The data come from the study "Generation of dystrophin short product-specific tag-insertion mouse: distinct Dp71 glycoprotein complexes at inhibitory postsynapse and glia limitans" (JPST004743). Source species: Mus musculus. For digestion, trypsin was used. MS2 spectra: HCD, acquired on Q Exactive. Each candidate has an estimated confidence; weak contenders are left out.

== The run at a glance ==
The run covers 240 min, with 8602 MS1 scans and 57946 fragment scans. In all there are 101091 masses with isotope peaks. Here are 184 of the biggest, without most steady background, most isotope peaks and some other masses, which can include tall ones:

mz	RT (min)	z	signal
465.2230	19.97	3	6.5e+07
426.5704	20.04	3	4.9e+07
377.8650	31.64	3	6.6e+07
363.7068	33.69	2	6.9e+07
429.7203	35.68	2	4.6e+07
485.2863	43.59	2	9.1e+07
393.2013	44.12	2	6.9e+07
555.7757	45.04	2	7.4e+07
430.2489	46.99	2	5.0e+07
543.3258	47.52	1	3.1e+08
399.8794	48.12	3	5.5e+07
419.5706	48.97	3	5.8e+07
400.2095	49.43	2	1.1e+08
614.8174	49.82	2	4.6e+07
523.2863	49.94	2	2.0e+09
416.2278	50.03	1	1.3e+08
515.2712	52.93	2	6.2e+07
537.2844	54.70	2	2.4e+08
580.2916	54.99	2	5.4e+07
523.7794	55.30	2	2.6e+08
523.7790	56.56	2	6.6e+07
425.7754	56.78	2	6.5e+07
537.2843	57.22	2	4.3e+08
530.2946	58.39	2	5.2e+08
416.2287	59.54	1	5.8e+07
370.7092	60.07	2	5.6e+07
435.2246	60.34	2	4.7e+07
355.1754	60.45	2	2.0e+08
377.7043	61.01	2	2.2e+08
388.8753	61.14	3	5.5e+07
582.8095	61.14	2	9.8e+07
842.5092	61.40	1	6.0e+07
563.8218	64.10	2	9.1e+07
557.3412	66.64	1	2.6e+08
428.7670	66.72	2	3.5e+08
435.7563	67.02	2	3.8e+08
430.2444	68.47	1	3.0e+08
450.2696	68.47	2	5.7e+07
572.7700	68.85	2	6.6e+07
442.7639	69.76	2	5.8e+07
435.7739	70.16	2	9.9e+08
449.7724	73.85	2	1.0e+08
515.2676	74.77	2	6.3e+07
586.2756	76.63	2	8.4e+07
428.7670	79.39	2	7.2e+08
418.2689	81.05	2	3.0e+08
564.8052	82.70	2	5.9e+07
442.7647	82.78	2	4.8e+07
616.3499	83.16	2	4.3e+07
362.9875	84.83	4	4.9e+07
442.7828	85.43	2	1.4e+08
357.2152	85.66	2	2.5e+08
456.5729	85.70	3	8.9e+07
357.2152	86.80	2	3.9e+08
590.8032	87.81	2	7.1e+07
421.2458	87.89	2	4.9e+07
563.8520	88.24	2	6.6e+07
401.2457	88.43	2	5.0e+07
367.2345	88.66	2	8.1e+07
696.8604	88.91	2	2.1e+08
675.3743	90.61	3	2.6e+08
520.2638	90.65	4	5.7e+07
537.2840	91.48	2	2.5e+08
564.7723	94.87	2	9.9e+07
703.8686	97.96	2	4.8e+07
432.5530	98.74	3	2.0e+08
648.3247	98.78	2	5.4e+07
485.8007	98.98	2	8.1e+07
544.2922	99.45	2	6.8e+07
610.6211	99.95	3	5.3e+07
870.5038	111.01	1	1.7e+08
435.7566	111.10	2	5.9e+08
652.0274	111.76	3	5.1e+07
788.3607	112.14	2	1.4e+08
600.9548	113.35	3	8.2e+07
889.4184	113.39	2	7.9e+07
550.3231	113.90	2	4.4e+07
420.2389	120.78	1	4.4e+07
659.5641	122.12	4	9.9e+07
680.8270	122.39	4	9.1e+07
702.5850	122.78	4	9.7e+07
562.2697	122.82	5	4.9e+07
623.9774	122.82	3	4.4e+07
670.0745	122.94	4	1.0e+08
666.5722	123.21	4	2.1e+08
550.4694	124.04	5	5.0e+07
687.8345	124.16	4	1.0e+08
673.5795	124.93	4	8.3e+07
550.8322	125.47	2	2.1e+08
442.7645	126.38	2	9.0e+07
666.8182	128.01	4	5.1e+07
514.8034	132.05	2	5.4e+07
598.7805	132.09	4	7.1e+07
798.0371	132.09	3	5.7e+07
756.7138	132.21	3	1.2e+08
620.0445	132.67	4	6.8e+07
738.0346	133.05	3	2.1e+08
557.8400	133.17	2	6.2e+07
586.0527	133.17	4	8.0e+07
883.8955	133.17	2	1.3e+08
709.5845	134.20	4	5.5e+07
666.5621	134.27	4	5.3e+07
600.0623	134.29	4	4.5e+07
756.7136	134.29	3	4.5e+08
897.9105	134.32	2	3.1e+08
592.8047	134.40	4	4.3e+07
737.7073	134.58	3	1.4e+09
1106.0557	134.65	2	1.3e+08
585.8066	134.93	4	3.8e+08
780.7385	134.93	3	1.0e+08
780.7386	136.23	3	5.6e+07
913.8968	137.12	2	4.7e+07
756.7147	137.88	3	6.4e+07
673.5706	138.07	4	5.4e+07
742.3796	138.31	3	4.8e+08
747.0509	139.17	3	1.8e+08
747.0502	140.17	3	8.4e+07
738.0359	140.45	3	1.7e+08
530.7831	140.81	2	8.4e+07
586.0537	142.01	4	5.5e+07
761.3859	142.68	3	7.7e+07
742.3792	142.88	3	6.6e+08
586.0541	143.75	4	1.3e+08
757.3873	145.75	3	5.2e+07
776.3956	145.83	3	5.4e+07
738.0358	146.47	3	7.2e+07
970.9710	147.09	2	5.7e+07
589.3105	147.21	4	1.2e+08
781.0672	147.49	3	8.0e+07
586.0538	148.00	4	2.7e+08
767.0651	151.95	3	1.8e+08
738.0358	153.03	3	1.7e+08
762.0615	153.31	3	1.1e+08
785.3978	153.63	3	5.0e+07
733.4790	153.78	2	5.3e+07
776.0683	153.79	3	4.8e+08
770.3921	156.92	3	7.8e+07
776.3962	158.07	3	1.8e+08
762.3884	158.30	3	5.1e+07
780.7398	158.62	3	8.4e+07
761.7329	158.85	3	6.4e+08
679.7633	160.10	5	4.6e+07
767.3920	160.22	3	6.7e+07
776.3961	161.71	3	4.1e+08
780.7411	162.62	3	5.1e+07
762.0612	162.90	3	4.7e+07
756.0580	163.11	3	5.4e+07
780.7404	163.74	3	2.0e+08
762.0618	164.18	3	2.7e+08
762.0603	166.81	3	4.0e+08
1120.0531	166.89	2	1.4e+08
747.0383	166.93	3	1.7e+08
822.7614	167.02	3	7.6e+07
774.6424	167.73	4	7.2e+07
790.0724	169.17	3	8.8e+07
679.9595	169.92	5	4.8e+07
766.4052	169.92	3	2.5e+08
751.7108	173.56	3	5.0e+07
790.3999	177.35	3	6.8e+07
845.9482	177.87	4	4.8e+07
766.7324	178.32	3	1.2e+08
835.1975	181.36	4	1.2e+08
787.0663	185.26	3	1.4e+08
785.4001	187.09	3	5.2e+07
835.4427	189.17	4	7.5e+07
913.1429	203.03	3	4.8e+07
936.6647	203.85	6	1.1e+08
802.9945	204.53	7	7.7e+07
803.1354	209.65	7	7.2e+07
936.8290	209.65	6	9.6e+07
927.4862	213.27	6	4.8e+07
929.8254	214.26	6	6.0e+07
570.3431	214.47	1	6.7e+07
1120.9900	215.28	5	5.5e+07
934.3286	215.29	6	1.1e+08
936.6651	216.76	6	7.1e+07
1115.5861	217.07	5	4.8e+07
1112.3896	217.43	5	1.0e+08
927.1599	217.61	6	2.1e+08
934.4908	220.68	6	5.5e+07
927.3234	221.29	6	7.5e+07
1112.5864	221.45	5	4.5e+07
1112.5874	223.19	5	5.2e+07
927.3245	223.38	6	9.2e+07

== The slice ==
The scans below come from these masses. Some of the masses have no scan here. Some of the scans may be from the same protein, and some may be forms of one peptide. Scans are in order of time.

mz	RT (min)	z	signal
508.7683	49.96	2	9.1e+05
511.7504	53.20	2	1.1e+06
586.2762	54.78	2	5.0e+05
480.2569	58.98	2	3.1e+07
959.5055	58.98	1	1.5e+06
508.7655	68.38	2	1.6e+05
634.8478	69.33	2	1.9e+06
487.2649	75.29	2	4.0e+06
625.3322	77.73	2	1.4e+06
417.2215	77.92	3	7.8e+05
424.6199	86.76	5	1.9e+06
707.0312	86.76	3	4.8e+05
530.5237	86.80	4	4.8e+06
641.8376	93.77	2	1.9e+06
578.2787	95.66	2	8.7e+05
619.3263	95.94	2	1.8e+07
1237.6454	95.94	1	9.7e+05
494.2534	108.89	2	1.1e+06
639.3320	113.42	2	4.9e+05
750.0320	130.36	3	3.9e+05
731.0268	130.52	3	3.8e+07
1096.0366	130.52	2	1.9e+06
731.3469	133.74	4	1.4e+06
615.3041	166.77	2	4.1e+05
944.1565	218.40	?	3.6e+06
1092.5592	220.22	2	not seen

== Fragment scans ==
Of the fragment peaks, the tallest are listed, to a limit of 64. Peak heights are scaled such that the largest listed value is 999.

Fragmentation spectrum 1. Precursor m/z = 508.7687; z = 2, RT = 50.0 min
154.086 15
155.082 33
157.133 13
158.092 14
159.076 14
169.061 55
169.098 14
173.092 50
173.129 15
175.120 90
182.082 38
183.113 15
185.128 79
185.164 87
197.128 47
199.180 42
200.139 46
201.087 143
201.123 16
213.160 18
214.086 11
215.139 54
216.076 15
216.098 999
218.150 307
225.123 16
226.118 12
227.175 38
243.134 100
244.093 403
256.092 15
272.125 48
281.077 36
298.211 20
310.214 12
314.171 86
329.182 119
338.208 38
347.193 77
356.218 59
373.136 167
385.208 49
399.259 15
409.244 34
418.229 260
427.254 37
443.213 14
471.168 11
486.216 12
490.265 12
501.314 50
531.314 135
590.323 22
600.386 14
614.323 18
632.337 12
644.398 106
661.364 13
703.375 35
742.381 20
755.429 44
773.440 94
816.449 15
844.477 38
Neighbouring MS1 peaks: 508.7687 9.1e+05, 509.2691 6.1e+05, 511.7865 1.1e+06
Best match: [Carbamidomethyl]-DAELIAEAK (confidence 75%); or D[Carbamidomethyl]AELIAEAK (confidence 15%)
These differ only in where the modification sits.
Protein: Dystrophin (Dmd, P11531)
Matched peaks for the first candidate: 216.098 a2, 244.093 b2, 218.150 y2, 418.229 y4, 373.136 b3, 201.087 AE internal, 531.314 y5, 329.182 y3-H2O, 644.398 y6, 243.134 EL internal, 773.440 y7, 314.171 AEL internal, 185.128 IA internal, 347.193 y3, 356.218 ELI internal, 215.139 EL-CO internal, 173.092 AE-CO internal, 385.208 IAEA internal, 272.125 AEA internal, 200.139 y2-H2O, 755.429 y7-H2O, 199.180 LI-CO internal, 844.477 y8, 227.175 LI internal, 338.208 ELI-H2O internal, 427.254 AELI internal, 298.211 LIA internal, 201.123 y2-NH3, 225.123 EL-H2O internal, 157.133 IA-CO internal, 486.216 b4

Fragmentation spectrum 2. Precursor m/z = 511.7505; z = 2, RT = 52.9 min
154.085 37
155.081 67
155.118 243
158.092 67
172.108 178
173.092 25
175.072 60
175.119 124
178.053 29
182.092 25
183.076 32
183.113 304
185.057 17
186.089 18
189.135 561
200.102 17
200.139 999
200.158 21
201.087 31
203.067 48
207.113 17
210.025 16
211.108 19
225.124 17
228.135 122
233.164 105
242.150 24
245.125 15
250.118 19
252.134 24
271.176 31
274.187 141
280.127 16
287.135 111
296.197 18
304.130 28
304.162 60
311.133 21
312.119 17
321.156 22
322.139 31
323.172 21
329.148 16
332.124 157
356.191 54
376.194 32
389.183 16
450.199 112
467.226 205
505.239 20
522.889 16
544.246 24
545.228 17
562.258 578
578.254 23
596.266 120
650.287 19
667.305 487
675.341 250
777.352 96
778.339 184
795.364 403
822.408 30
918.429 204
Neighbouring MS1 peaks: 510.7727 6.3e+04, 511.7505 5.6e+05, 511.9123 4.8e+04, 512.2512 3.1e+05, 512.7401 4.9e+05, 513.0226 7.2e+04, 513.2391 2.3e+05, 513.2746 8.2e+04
Best match: NLQAEYD[Methyl]R (confidence 75%); or NLQAEYDR[Methyl] (confidence 15%)
These differ only in where the modification sits.
Protein: Dystrophin (Dmd, P11531)
Matched peaks for the first candidate: 200.139 a2, 667.305 y5, 795.364 y6, 467.226 y3, 778.339 y6-NH3, 172.108 QA-CO internal, 175.119 y1, 228.135 b2, 596.266 y4, 450.199 y3-NH3, 287.135 y2-NH3, 777.352 y6-H2O, 158.092 y1-NH3, 304.162 y2, 356.191 b3, 183.076 AE-H2O internal, 201.087 AE internal, 173.092 AE-CO internal, 242.150 LQ internal, 578.254 y4-H2O, 311.133 QAE-H2O internal, 211.108 b2-NH3, 200.102 QA internal, 329.148 QAE internal, 389.183 y6-H2O^2

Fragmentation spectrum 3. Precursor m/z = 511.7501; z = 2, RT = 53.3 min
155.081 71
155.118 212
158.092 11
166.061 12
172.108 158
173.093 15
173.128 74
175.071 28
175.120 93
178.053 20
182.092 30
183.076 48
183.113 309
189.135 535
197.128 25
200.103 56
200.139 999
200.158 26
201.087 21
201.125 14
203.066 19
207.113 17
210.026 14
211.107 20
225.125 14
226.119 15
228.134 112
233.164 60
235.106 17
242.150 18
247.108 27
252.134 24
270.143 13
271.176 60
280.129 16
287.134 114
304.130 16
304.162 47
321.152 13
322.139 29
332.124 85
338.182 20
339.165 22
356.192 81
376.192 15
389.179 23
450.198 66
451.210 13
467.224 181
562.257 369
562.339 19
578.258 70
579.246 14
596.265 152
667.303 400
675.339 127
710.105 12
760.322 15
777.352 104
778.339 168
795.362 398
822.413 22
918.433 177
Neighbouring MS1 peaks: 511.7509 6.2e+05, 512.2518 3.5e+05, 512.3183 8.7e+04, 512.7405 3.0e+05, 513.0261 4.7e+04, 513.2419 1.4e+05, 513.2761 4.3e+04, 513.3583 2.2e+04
Best match: NLQAEYD[Methyl]R (confidence 65%); or NLQAEYDR[Methyl] (confidence 25%)
These differ only in where the modification sits.
Protein: Dystrophin (Dmd, P11531)
Matched peaks for the first candidate: 200.139 a2, 667.303 y5, 795.362 y6, 467.224 y3, 778.339 y6-NH3, 172.108 QA-CO internal, 596.265 y4, 287.134 y2-NH3, 228.134 b2, 777.352 y6-H2O, 175.120 y1, 356.192 b3, 578.258 y4-H2O, 450.198 y3-NH3, 200.103 QA internal, 183.076 AE-H2O internal, 304.162 y2, 389.179 y6-H2O^2, 339.165 b3-NH3, 201.087 AE internal, 211.107 b2-NH3, 338.182 b3-H2O, 242.150 LQ internal, 173.093 AE-CO internal, 579.246 y4-NH3, 158.092 y1-NH3

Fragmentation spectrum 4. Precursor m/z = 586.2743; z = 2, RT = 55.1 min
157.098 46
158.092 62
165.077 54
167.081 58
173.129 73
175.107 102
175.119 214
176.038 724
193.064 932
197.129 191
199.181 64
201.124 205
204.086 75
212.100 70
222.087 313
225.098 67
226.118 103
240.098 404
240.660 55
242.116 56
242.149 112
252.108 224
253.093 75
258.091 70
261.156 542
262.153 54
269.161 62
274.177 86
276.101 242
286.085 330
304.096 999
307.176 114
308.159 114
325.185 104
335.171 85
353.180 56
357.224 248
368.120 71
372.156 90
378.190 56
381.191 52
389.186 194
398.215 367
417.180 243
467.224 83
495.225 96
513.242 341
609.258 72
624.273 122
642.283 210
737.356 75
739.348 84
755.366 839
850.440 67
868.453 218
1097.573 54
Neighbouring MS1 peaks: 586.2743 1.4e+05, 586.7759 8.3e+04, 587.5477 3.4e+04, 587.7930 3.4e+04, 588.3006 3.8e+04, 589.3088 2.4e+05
Best match: [Formyl]-M[Oxidation]QILEDHNK (confidence 90%)
Protein: Dystrophin (Dmd, P11531) (or a close relative)
Matched peaks: 304.096 b2, 755.366 y6, 176.038 b1, 261.156 y2, 240.098 b2-CH4SO, 398.215 y3, 513.242 y4, 286.085 b2-H2O, 417.180 b3, 276.101 a2, 252.108 HN internal, 868.453 y7, 642.283 y5, 389.186 a3, 624.273 y5-H2O, 242.149 QI internal, 737.356 y6-H2O, 253.093 DH internal, 850.440 y7-H2O, 225.098 DH-CO internal, 378.190 y6^2, 353.180 b3-CH4SO, 381.191 y3-NH3

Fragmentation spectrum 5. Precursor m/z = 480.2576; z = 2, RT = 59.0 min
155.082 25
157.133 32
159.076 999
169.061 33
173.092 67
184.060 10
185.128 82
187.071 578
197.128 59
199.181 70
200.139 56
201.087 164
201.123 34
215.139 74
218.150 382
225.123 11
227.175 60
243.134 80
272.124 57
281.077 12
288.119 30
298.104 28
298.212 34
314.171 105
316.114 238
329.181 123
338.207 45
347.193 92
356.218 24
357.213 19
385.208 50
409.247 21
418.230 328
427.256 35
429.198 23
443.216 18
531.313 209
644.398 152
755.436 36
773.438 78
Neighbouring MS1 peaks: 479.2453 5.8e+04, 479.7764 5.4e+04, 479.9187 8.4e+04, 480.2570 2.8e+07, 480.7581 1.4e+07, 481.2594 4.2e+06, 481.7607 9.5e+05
Best match: DAELIAEAK (confidence 99%)
Protein: Dystrophin (Dmd, P11531)
Matched peaks: 159.076 a2, 187.071 b2, 218.150 y2, 418.230 y4, 316.114 b3, 531.313 y5, 201.087 AE internal, 644.398 y6, 329.181 y3-H2O, 314.171 AEL internal, 347.193 y3, 185.128 IA internal, 243.134 EL internal, 773.438 y7, 215.139 EL-CO internal, 199.181 LI-CO internal, 173.092 AE-CO internal, 227.175 LI internal, 272.124 AEA internal, 200.139 y2-H2O, 385.208 IAEA internal, 338.207 ELI-H2O internal, 755.436 y7-H2O, 427.256 AELI internal, 298.212 LIA internal, 201.123 y2-NH3, 169.061 b2-H2O, 157.133 IA-CO internal, 288.119 a3, 298.104 b3-H2O, 356.218 ELI internal, 429.198 b4, 225.123 EL-H2O internal

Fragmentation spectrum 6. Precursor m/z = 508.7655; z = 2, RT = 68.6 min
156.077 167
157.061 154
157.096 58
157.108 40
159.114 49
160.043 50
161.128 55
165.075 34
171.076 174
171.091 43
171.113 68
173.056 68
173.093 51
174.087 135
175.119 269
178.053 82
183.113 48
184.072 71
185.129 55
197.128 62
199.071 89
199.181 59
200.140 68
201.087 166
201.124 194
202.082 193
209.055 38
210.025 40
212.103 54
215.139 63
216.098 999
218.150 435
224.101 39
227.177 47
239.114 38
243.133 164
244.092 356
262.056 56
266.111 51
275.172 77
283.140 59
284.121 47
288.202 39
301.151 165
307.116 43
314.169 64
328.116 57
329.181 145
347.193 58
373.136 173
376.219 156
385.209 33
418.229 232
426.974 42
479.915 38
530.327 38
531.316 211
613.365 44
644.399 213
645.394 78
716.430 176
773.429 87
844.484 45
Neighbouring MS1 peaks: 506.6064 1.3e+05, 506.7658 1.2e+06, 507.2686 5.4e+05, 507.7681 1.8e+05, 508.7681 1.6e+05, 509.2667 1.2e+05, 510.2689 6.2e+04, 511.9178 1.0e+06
Against scan 5, the neutral mass is about 57.02 Da heavier. Recurring here: that scan's y2, y3, y4, y5 and y6. Moved by the same mass: scan 5's b2 to 244.092, b3 to 373.136.
Best match: [Carbamidomethyl]-DAELIAEAK (confidence 80%); or D[Carbamidomethyl]AELIAEAK (confidence 5%)
These differ only in where the modification sits.
Protein: Dystrophin (Dmd, P11531)
Matched peaks for the first candidate: 216.098 a2, 218.150 y2, 244.092 b2, 418.229 y4, 644.399 y6, 531.316 y5, 201.124 y2-NH3, 373.136 b3, 201.087 AE internal, 243.133 EL internal, 329.181 y3-H2O, 173.056 b1, 200.140 y2-H2O, 314.169 AEL internal, 215.139 EL-CO internal, 199.181 LI-CO internal, 347.193 y3, 185.129 IA internal, 173.093 AE-CO internal, 227.177 LI internal, 844.484 y8, 385.209 IAEA internal

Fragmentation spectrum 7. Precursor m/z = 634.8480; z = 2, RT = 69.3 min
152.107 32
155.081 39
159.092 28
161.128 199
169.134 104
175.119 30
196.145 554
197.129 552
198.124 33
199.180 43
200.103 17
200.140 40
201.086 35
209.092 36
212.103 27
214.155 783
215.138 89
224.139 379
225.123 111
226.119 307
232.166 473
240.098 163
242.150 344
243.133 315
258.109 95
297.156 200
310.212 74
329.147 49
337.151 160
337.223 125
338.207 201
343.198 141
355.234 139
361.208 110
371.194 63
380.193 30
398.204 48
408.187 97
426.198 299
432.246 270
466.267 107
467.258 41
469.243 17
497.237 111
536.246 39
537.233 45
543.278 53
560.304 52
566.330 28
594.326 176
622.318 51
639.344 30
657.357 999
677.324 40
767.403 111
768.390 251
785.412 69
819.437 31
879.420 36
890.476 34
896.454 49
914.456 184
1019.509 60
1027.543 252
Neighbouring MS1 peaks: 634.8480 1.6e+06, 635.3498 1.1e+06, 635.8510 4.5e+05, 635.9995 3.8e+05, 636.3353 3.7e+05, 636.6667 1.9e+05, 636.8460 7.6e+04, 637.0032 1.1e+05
Best match: unidentified

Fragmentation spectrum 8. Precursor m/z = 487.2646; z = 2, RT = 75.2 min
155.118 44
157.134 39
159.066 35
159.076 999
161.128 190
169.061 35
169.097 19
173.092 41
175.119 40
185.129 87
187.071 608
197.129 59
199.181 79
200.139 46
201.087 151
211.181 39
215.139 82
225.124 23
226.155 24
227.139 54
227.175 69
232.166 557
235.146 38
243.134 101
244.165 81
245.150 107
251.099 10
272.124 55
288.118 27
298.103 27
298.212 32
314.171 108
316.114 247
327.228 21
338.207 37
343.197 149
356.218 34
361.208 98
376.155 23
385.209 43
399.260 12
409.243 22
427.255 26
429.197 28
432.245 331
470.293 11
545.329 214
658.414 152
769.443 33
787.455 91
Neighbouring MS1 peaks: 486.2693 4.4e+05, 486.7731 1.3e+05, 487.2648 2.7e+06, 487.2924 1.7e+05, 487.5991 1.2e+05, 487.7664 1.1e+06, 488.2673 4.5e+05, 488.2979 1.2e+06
Best match: none found

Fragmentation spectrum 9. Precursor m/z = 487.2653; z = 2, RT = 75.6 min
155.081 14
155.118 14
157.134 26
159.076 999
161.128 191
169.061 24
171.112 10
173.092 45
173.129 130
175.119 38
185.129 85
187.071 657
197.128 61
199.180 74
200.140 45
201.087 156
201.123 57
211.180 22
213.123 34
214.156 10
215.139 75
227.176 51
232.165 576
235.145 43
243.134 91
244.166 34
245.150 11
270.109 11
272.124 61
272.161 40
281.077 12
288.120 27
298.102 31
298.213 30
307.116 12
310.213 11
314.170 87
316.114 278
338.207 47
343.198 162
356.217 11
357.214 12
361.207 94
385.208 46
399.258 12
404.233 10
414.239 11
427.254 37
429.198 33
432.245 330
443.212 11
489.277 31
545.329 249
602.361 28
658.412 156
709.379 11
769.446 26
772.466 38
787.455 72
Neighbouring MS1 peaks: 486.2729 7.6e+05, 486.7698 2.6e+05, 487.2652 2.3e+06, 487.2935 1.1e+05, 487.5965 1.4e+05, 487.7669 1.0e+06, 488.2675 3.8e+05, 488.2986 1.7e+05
Best match: no peptide assigned

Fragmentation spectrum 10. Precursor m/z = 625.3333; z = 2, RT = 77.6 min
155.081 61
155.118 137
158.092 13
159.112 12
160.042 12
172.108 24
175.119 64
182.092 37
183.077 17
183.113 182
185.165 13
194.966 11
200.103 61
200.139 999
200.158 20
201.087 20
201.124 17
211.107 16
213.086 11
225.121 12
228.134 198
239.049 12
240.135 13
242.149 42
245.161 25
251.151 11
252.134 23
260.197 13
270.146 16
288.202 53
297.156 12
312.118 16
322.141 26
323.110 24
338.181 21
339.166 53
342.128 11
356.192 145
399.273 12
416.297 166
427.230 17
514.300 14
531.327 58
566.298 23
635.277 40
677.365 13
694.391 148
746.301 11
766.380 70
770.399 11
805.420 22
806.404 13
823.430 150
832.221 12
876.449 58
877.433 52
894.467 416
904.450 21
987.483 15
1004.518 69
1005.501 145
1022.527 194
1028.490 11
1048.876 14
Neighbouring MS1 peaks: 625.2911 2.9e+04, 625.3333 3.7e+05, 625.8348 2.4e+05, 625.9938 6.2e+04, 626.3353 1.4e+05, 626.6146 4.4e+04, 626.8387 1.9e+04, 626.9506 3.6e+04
Best match: NLQAEYDRLK (confidence 99%)
Protein: Dystrophin (Dmd, P11531)
Matched peaks: 200.139 a2, 894.467 y7, 228.134 b2, 1022.527 y8, 416.297 y3, 823.430 y6, 694.391 y5, 1005.501 y8-NH3, 356.192 b3, 1004.518 y8-H2O, 200.103 QA internal, 531.327 y4, 339.166 b3-NH3, 877.433 y7-NH3, 242.149 LQ internal, 172.108 QA-CO internal, 805.420 y6-H2O, 338.181 b3-H2O, 201.087 AE internal, 427.230 b4, 183.077 AE-H2O internal, 211.107 b2-NH3, 514.300 y4-NH3, 677.365 y5-NH3, 806.404 y6-NH3, 260.197 y2, 399.273 y3-NH3

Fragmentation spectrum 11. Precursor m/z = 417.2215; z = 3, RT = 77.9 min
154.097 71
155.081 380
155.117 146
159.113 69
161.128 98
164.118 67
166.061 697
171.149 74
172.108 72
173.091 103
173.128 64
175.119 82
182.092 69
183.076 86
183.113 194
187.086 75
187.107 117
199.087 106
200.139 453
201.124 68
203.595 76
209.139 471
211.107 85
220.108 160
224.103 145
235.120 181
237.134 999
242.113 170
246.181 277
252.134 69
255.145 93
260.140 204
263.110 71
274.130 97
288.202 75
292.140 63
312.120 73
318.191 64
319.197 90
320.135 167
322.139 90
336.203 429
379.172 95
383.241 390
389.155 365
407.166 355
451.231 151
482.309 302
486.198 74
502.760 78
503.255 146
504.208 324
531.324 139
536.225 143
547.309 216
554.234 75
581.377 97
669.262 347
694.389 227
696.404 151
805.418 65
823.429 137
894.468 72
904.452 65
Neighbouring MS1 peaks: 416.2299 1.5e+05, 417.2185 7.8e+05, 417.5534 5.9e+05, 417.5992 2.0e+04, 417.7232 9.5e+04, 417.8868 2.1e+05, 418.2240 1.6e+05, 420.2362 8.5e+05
Same neutral mass as scan 10, at another charge and at about the same time. The peaks in common include that scan's y4, y5, y6 and y7.
Best match: NLQAEYDRLK (confidence 90%)
Protein: Dystrophin (Dmd, P11531)
Matched peaks: 200.139 a2, 694.389 y5, 503.255 y8-NH3^2, 531.324 y4, 823.429 y6, 211.107 b2-NH3, 502.760 y8-H2O^2, 894.468 y7, 805.418 y6-H2O

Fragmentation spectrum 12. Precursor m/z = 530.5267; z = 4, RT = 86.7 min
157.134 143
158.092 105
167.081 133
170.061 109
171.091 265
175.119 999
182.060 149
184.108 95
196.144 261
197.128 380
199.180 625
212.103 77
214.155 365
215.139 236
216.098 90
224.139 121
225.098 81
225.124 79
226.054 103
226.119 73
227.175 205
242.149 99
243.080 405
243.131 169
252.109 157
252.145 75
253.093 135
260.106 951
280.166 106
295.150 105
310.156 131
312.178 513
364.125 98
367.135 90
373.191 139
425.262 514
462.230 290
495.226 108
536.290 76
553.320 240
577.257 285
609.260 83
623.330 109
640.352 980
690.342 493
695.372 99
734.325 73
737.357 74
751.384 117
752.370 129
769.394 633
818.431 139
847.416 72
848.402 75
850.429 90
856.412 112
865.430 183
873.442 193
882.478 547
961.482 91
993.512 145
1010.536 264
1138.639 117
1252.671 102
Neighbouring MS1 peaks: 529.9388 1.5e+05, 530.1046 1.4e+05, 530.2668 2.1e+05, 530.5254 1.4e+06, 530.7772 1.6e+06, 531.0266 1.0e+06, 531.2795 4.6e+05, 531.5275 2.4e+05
Best match: MQILEDHNKQLESQLHR (confidence 99%)
Protein: Dystrophin (Dmd, P11531)
Matched peaks: 175.119 y1, 640.352 y5, 260.106 b2, 769.394 y6, 199.180 IL-CO internal, 882.478 y7, 425.262 y3, 312.178 y2, 243.080 b2-NH3, 214.155 QI-CO internal, 1010.536 y8, 553.320 y4, 227.175 IL internal, 865.430 y14-NH3^2, 252.109 HN internal, 993.512 y8-NH3, 373.191 b3, 253.093 DH internal, 752.370 y6-NH3, 1138.639 y9, 751.384 y6-H2O, 623.330 y5-NH3, 158.092 y1-NH3, 295.150 y2-NH3, 1252.671 y10, 242.149 QI internal, 695.372 y11^2, 367.135 DHN internal, 216.098 SQ internal, 225.098 DH-CO internal, 536.290 y4-NH3

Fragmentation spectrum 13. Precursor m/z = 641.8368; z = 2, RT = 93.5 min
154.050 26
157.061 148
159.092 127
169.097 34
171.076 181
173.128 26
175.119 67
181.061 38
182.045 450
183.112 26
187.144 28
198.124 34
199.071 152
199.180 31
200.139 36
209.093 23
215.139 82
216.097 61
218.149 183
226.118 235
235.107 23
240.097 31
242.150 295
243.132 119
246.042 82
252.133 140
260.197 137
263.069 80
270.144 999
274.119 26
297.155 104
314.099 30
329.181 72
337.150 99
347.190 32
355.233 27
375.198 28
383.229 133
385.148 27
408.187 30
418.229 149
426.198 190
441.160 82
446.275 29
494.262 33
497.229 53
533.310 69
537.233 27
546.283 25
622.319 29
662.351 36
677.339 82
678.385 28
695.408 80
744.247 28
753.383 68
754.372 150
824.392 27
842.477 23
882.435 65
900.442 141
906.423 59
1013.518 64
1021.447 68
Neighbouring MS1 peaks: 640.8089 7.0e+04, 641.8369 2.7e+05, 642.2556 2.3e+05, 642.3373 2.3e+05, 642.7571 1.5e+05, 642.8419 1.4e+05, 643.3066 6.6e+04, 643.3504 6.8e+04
Best match: [Formyl]-QLLEQPQAEAK (confidence 90%)
Protein: Dystrophin (Dmd, P11531)
Matched peaks: 270.144 b2, 242.150 a2, 226.118 QP internal, 426.198 PQAE internal, 218.149 y2, 754.372 y7-NH3, 418.229 y4, 157.061 b1, 900.442 y8, 252.133 b2-H2O, 383.229 b3, 243.132 LE internal, 297.155 PQA internal, 215.139 LE-CO internal, 329.181 y3-H2O, 753.383 y7-H2O, 882.435 y8-H2O, 1013.518 y9, 200.139 y2-H2O, 198.124 QP-CO internal, 494.262 b4-H2O, 347.190 y3, 622.319 b5-H2O, 355.233 a3, 546.283 y5

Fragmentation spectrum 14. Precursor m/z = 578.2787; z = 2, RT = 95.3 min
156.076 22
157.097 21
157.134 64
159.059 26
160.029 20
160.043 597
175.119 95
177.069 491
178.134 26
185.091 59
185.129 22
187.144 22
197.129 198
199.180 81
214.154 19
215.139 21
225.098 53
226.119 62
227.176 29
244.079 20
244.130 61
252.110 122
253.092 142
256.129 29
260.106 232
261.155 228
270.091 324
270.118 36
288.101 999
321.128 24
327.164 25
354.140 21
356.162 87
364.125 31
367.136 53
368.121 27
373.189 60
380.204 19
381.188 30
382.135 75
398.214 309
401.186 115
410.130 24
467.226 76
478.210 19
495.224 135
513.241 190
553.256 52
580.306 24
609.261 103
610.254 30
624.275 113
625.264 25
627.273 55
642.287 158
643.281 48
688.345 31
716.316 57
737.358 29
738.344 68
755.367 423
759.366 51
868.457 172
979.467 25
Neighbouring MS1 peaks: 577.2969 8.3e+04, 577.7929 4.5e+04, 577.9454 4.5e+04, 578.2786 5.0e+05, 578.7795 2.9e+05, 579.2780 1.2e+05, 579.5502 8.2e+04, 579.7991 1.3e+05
Relative to scan 4, the neutral mass is about 15.99 Da lighter. Recurring here: that scan's y2, y3, y4, y5, y6 and y7. Moved by the same mass: scan 4's b1 to 160.043, b2 to 288.101, b3 to 401.186.
Best match: [Formyl]-MQILEDHNK (confidence 90%)
Protein: Dystrophin (Dmd, P11531) (or a close relative)
Matched peaks: 288.101 b2, 160.043 b1, 755.367 y6, 270.091 b2-H2O, 398.214 y3, 260.106 a2, 261.155 y2, 513.241 y4, 868.457 y7, 642.287 y5, 253.092 DH internal, 252.110 HN internal, 401.186 b3, 624.275 y5-H2O, 199.180 IL-CO internal, 382.135 EDH internal, 738.344 y6-NH3, 244.130 y2-NH3, 373.189 a3, 367.136 DHN internal, 225.098 DH-CO internal, 364.125 EDH-H2O internal, 381.188 y3-NH3, 737.358 y6-H2O, 227.176 IL internal, 380.204 y3-H2O

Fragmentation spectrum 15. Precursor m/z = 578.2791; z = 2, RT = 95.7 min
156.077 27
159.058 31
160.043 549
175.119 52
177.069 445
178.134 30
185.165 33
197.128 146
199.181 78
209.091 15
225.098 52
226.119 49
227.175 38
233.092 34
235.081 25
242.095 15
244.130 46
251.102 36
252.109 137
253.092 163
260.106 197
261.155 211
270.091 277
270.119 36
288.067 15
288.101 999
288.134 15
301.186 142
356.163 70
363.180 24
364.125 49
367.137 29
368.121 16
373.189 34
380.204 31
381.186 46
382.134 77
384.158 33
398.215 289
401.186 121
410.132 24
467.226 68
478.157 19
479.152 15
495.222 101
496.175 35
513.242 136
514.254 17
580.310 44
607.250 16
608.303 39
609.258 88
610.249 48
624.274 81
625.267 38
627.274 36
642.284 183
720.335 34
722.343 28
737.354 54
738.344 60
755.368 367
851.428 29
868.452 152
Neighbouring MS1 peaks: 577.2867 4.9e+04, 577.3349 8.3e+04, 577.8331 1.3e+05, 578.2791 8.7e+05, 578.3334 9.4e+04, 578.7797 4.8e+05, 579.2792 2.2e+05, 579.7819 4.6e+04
Same precursor as scan 14 and at about the same time. Recurring here: scan 14's b2, b3, y2, y3, y4, y5, y6 and y7.
Best match: [Formyl]-MQILEDHNK (confidence 90%)
Protein: Dystrophin (Dmd, P11531) (or a close relative)
Matched peaks: 288.101 b2, 160.043 b1, 755.368 y6, 398.215 y3, 270.091 b2-H2O, 261.155 y2, 260.106 a2, 642.284 y5, 253.092 DH internal, 868.452 y7, 252.109 HN internal, 513.242 y4, 401.186 b3, 495.222 LEDH internal, 624.274 y5-H2O, 199.181 IL-CO internal, 382.134 EDH internal, 738.344 y6-NH3, 737.354 y6-H2O, 225.098 DH-CO internal, 364.125 EDH-H2O internal, 381.186 y3-NH3, 244.130 y2-NH3, 227.175 IL internal, 496.175 EDHN internal, 373.189 a3, 384.158 b3-NH3, 380.204 y3-H2O, 851.428 y7-NH3, 367.137 DHN internal

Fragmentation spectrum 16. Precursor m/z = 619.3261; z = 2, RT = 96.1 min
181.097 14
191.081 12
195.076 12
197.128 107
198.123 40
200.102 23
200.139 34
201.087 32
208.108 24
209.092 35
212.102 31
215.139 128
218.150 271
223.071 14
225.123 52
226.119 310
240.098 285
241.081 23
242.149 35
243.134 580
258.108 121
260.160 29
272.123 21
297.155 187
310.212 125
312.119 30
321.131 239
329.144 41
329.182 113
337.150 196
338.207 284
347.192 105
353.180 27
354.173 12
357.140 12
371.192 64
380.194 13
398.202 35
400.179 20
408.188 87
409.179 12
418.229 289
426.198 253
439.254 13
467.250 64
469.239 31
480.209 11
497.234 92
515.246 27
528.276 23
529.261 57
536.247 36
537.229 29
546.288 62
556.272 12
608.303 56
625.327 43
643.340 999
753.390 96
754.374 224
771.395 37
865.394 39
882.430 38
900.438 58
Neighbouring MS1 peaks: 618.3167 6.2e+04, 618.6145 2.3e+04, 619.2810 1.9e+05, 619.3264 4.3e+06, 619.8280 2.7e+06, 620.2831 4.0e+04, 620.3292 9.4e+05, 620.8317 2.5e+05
Against scan 13, the neutral mass is about 45.02 Da lighter. The peaks in common include scan 13's y2, y3, y4, y5 and y8. Shifted by that mass: scan 13's b2 to 225.123, b3 to 338.207.
Best match: [Gln->pyro-Glu]-QLLEQPQAEAK (confidence 99%)
Protein: Dystrophin (Dmd, P11531)
Matched peaks: 643.340 y6, 243.134 LE internal, 226.119 QP internal, 418.229 y4, 240.098 EQ-H2O internal, 338.207 b3, 218.150 y2, 426.198 PQAE internal, 754.374 y7-NH3, 297.155 PQA internal, 215.139 LE-CO internal, 310.212 a3, 258.108 EQ internal, 329.182 y3-H2O, 197.128 a2, 347.192 y3, 753.390 y7-H2O, 497.234 PQAEA internal, 371.192 LEQ internal, 467.250 b4, 546.288 y5, 900.438 y8, 529.261 y5-NH3, 225.123 b2, 625.327 y6-H2O, 329.144 QAE internal, 198.123 QP-CO internal, 882.430 y8-H2O, 771.395 y7, 200.139 y2-H2O, 201.087 AE internal, 353.180 LEQ-H2O internal, 528.276 y5-H2O, 200.102 QA internal, 272.123 AEA internal, 400.179 QAEA internal, 439.254 a4

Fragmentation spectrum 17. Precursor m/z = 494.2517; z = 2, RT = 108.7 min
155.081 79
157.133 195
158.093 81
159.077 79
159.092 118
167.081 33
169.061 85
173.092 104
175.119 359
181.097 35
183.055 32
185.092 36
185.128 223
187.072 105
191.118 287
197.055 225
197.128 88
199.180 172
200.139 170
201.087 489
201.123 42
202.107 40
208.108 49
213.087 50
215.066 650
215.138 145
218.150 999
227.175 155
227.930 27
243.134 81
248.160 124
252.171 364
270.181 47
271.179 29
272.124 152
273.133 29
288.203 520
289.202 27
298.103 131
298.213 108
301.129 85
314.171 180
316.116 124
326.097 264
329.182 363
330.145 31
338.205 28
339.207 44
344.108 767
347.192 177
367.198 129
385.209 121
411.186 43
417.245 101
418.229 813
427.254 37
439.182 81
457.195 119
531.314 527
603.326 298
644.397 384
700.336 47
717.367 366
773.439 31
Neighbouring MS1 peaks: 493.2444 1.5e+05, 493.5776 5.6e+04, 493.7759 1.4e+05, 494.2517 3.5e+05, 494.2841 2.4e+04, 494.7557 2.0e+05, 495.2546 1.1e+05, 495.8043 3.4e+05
Compared with scan 5, the neutral mass is about 27.99 Da heavier. Shared peaks include that scan's y2, y3, y4, y5, y6 and y7. Shifted by that mass: scan 5's b2 to 215.066, b3 to 344.108, b4 to 457.195.
Best match: [Formyl]-DAELIAEAK (confidence 70%)
Protein: Dystrophin (Dmd, P11531), if the peptide is right
Matched peaks: 218.150 y2, 418.229 y4, 344.108 b3, 215.066 b2, 531.314 y5, 201.087 AE internal, 644.397 y6, 329.182 y3-H2O, 326.097 b3-H2O, 197.055 b2-H2O, 185.128 IA internal, 157.133 IA-CO internal, 314.171 AEL internal, 347.192 y3, 199.180 LI-CO internal, 200.139 y2-H2O, 227.175 LI internal, 272.124 AEA internal, 215.138 EL-CO internal, 316.116 a3, 385.209 IAEA internal, 457.195 b4, 298.213 LIA internal, 187.072 a2, 173.092 AE-CO internal, 439.182 b4-H2O, 243.134 EL internal, 201.123 y2-NH3, 427.254 AELI internal, 773.439 y7

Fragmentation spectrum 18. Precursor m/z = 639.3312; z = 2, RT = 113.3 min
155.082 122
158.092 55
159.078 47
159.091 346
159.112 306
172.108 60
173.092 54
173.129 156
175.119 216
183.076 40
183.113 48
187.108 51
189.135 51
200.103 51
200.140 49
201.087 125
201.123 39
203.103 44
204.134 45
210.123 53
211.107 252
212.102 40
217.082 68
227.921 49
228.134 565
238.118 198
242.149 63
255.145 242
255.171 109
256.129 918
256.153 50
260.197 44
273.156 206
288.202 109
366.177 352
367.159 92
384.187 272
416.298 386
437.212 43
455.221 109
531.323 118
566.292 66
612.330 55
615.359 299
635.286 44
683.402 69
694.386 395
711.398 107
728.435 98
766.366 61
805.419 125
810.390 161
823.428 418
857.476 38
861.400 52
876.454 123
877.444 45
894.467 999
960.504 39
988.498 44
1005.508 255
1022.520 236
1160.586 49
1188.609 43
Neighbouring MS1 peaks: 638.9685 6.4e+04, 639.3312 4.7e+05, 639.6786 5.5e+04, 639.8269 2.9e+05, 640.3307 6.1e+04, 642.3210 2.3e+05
Compared with scan 10, this peptide measures about 28.00 Da heavier. Shared peaks include that scan's y2, y3, y4, y5, y6, y7 and y8. Moved by the same mass: scan 10's b2 to 256.129, b3 to 384.187, b4 to 455.221.
Best match: [Formyl]-NLQAEYDRLK (confidence 75%)
Protein: Dystrophin (Dmd, P11531), if the peptide is right
Matched peaks: 894.467 y7, 256.129 b2, 228.134 a2, 823.428 y6, 694.386 y5, 416.298 y3, 366.177 b3-H2O, 384.187 b3, 1022.520 y8, 238.118 b2-H2O, 201.087 AE internal, 805.419 y6-H2O, 876.454 y7-H2O, 531.323 y4, 455.221 b4, 367.159 b3-NH3, 242.149 LQ internal, 172.108 QA-CO internal, 173.092 AE-CO internal, 200.103 QA internal, 877.444 y7-NH3, 260.197 y2, 437.212 b4-H2O, 183.076 AE-H2O internal

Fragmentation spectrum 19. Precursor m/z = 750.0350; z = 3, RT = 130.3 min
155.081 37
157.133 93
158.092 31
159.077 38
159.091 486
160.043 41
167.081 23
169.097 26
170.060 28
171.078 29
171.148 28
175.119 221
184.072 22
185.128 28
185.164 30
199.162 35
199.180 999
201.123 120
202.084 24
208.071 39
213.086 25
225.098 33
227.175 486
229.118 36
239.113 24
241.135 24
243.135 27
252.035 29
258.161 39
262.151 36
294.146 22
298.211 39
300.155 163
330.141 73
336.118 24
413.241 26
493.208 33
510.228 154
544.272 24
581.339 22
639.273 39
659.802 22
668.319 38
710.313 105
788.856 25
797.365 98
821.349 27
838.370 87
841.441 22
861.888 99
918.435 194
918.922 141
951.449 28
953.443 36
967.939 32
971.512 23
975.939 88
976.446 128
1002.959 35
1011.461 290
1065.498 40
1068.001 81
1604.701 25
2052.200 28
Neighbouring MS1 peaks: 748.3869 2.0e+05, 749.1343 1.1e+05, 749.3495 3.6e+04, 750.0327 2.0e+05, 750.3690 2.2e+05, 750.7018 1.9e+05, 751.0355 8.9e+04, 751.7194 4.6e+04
Best match: ILADLEEENRNLQAEYD[Carbamidomethyl]R (confidence 75%)
Protein: Dystrophin (Dmd, P11531), if the peptide is right
Matched peaks: 199.180 a2, 227.175 b2, 1011.461 y16^2, 175.119 y1, 918.435 y14^2, 300.155 LAD internal, 510.228 y3, 976.446 y15^2 isotope, 201.123 DL-CO internal, 710.313 y5, 861.888 y13^2, 797.365 y12^2, 157.133 LA-CO internal, 975.939 y15^2, 838.370 y6, 1068.001 y17^2, 330.141 y2-NH3, 1065.498 y8, 639.273 y4, 298.211 b3, 668.319 y10^2, 229.118 DL internal, 1002.959 y16-NH3^2, 493.208 y3-NH3, 158.092 y1-NH3, 951.449 y7, 185.128 LA internal, 821.349 y6-NH3, 243.135 LE internal, 413.241 b4, 788.856 y12-NH3^2, 336.118 YD[Carbamidomethyl] internal, 659.802 y10-NH3^2

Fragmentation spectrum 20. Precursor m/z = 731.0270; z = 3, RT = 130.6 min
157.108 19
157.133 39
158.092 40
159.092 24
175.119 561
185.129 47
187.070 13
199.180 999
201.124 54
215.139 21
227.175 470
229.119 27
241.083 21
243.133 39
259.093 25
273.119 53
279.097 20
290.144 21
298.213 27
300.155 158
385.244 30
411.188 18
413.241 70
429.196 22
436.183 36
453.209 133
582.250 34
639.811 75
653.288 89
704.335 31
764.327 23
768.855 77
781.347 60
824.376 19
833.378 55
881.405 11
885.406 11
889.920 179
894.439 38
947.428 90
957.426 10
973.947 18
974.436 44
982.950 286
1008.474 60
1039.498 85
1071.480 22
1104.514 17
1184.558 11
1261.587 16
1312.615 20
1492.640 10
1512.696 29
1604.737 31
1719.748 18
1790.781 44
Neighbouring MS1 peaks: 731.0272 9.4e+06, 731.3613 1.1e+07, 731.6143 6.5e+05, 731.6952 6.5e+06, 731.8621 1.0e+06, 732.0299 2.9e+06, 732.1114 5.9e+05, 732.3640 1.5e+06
Best match: ILADLEEENRNLQAEYDR (confidence 99%)
Protein: Dystrophin (Dmd, P11531)
Matched peaks: 199.180 a2, 175.119 y1, 227.175 b2, 982.950 y16^2, 889.920 y14^2, 300.155 LAD internal, 453.209 y3, 947.428 y15^2, 653.288 y5, 1039.498 y17^2, 768.855 y12^2, 639.811 y10^2, 413.241 b4, 781.347 y6, 1008.474 y8, 833.378 y13^2, 201.124 DL-CO internal, 273.119 y2-NH3, 185.129 LA internal, 974.436 y16-NH3^2, 158.092 y1-NH3, 243.133 LE internal, 157.133 LA-CO internal, 894.439 y7, 436.183 y3-NH3, 582.250 y4, 704.335 y11^2, 385.244 a4, 229.119 DL internal, 298.213 b3, 259.093 EE internal, 764.327 y6-NH3, 429.196 ADLE internal, 215.139 LE-CO internal, 290.144 y2, 241.083 EE-H2O internal, 279.097 YD internal, 824.376 y13-H2O^2, 157.108 y1-H2O, 973.947 y16-H2O^2, 1261.587 y10-NH3, 187.070 AD internal, 881.405 y14-NH3^2

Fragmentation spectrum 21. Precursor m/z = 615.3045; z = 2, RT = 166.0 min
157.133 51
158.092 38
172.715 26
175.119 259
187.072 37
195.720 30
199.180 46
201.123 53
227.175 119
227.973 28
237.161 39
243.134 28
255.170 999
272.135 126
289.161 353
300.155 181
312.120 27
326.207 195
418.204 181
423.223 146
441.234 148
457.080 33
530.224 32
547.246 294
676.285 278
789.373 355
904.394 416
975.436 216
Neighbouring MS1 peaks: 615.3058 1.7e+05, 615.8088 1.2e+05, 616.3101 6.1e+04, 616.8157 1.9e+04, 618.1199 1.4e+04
Best match: [Formyl]-ILADLEEENR (confidence 85%)
Protein: Dystrophin (Dmd, P11531)
Matched peaks: 255.170 b2, 904.394 y7, 789.373 y6, 289.161 y2, 547.246 y4, 676.285 y5, 175.119 y1, 975.436 y8, 326.207 b3, 300.155 LAD internal, 418.204 y3, 441.234 b4, 423.223 b4-H2O, 272.135 y2-NH3, 227.175 a2, 237.161 b2-H2O, 158.092 y1-NH3, 187.072 AD internal, 530.224 y4-NH3, 243.134 LE internal

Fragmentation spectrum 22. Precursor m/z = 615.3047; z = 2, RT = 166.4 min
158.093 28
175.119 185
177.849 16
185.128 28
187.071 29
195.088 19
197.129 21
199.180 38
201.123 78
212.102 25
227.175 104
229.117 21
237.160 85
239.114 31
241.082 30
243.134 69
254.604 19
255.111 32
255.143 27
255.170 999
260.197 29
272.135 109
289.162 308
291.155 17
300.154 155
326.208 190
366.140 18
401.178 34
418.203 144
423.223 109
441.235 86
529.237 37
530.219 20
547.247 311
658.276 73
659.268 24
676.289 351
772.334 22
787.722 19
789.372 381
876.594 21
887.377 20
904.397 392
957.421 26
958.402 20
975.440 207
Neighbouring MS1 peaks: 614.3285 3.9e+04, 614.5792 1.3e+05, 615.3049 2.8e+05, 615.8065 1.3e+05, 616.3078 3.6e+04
The same precursor as scan 21 and at about the same time. The peaks in common include that scan's y1, y2, y3, y4, y5, y6, y7 and y8.
Best match: [Formyl]-ILADLEEENR (confidence 85%)
Protein: Dystrophin (Dmd, P11531)
Matched peaks: 255.170 b2, 904.397 y7, 789.372 y6, 676.289 y5, 547.247 y4, 289.162 y2, 975.440 y8, 326.208 b3, 175.119 y1, 300.154 LAD internal, 418.203 y3, 272.135 y2-NH3, 423.223 b4-H2O, 227.175 a2, 441.235 b4, 237.160 b2-H2O, 201.123 DL-CO internal, 658.276 y5-H2O, 243.134 LE internal, 529.237 y4-H2O, 401.178 y3-NH3, 187.071 AD internal, 185.128 LA internal, 158.093 y1-NH3, 957.421 y8-H2O, 659.268 y5-NH3, 229.117 DL internal, 887.377 y7-NH3, 958.402 y8-NH3, 530.219 y4-NH3

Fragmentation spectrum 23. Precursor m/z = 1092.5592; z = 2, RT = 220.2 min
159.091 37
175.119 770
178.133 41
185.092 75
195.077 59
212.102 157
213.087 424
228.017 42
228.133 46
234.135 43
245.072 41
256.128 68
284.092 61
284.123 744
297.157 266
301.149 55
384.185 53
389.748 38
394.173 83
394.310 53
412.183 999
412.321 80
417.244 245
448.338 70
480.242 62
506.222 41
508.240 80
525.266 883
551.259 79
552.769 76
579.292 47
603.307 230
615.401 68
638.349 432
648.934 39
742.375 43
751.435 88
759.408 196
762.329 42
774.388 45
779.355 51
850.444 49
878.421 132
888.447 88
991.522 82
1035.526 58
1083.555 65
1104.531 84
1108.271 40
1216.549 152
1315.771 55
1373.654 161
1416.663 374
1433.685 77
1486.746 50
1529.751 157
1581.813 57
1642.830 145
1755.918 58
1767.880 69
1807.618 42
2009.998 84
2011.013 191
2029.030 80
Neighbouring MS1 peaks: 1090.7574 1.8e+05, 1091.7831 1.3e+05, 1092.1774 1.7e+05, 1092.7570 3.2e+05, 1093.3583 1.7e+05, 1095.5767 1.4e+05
Best match: [Formyl]-SPAQILISLESEERGELER (confidence 85%)
Protein: Dystrophin (Dmd, P11531)
Matched peaks: 412.183 b4, 525.266 b5, 175.119 y1, 284.123 b3, 638.349 b6, 213.087 b2, 1416.663 y12-NH3, 297.157 PAQ internal, 417.244 y3, 603.307 y5, 759.408 y6, 2011.013 b18 isotope, 1529.751 y13-NH3, 1216.549 y10-NH3, 1642.830 y14-NH3, 751.435 b7, 888.447 y7, 2009.998 b18, 1104.531 y9, 394.173 b4-H2O, 508.240 b5-NH3, 1433.685 y12, 552.769 y9^2, 185.092 a2, 1767.880 b16, 256.128 a3, 1083.555 precursor-H2O^2, 195.077 b2-H2O, 1755.918 y15-NH3, 1581.813 b14, 384.185 a4, 742.375 y6-NH3

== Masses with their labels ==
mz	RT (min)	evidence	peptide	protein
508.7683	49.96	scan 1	[Carbamidomethyl]-DAELIAEAK (site uncertain)	Dmd
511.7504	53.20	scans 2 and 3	NLQAEYD[Methyl]R (site uncertain)	Dmd
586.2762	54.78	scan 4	[Formyl]-M[Oxidation]QILEDHNK	Dmd (or a close relative)
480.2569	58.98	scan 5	DAELIAEAK	Dmd
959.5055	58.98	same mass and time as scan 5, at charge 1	DAELIAEAK	Dmd
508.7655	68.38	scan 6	[Carbamidomethyl]-DAELIAEAK (site uncertain)	Dmd
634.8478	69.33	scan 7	unknown	-
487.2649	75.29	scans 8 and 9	unknown	-
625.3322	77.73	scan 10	NLQAEYDRLK	Dmd
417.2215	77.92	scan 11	NLQAEYDRLK	Dmd
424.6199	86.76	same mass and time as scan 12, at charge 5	MQILEDHNKQLESQLHR	Dmd
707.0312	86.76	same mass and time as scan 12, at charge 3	MQILEDHNKQLESQLHR	Dmd
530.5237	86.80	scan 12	MQILEDHNKQLESQLHR	Dmd
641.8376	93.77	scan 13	[Formyl]-QLLEQPQAEAK	Dmd
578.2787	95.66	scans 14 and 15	[Formyl]-MQILEDHNK	Dmd (or a close relative)
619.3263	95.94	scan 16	[Gln->pyro-Glu]-QLLEQPQAEAK	Dmd
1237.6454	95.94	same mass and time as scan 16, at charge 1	[Gln->pyro-Glu]-QLLEQPQAEAK	Dmd
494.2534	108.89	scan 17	[Formyl]-DAELIAEAK (uncertain)	Dmd, if the peptide is right
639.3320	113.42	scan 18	[Formyl]-NLQAEYDRLK (uncertain)	Dmd, if the peptide is right
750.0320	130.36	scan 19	ILADLEEENRNLQAEYD[Carbamidomethyl]R (uncertain)	Dmd, if the peptide is right
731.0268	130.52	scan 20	ILADLEEENRNLQAEYDR	Dmd
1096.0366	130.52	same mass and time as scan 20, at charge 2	ILADLEEENRNLQAEYDR	Dmd
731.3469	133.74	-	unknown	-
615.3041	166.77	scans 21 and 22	[Formyl]-ILADLEEENR	Dmd
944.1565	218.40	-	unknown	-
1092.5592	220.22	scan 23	[Formyl]-SPAQILISLESEERGELER	Dmd

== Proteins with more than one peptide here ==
- Scans 1, 2, 3, 4, 5, 6, 10, 11, 12, 13, 14, 15, 16, 20, 21, 22 and 23: 9 peptides of Dystrophin (Dmd, P11531). These scans cover residues 3483-3521, 3548-3556, 3569-3585 and 3588-3598 of its 3678 residues. 1 of the peptides could also come from a close relative. Scans 17, 18 and 19 may belong here too.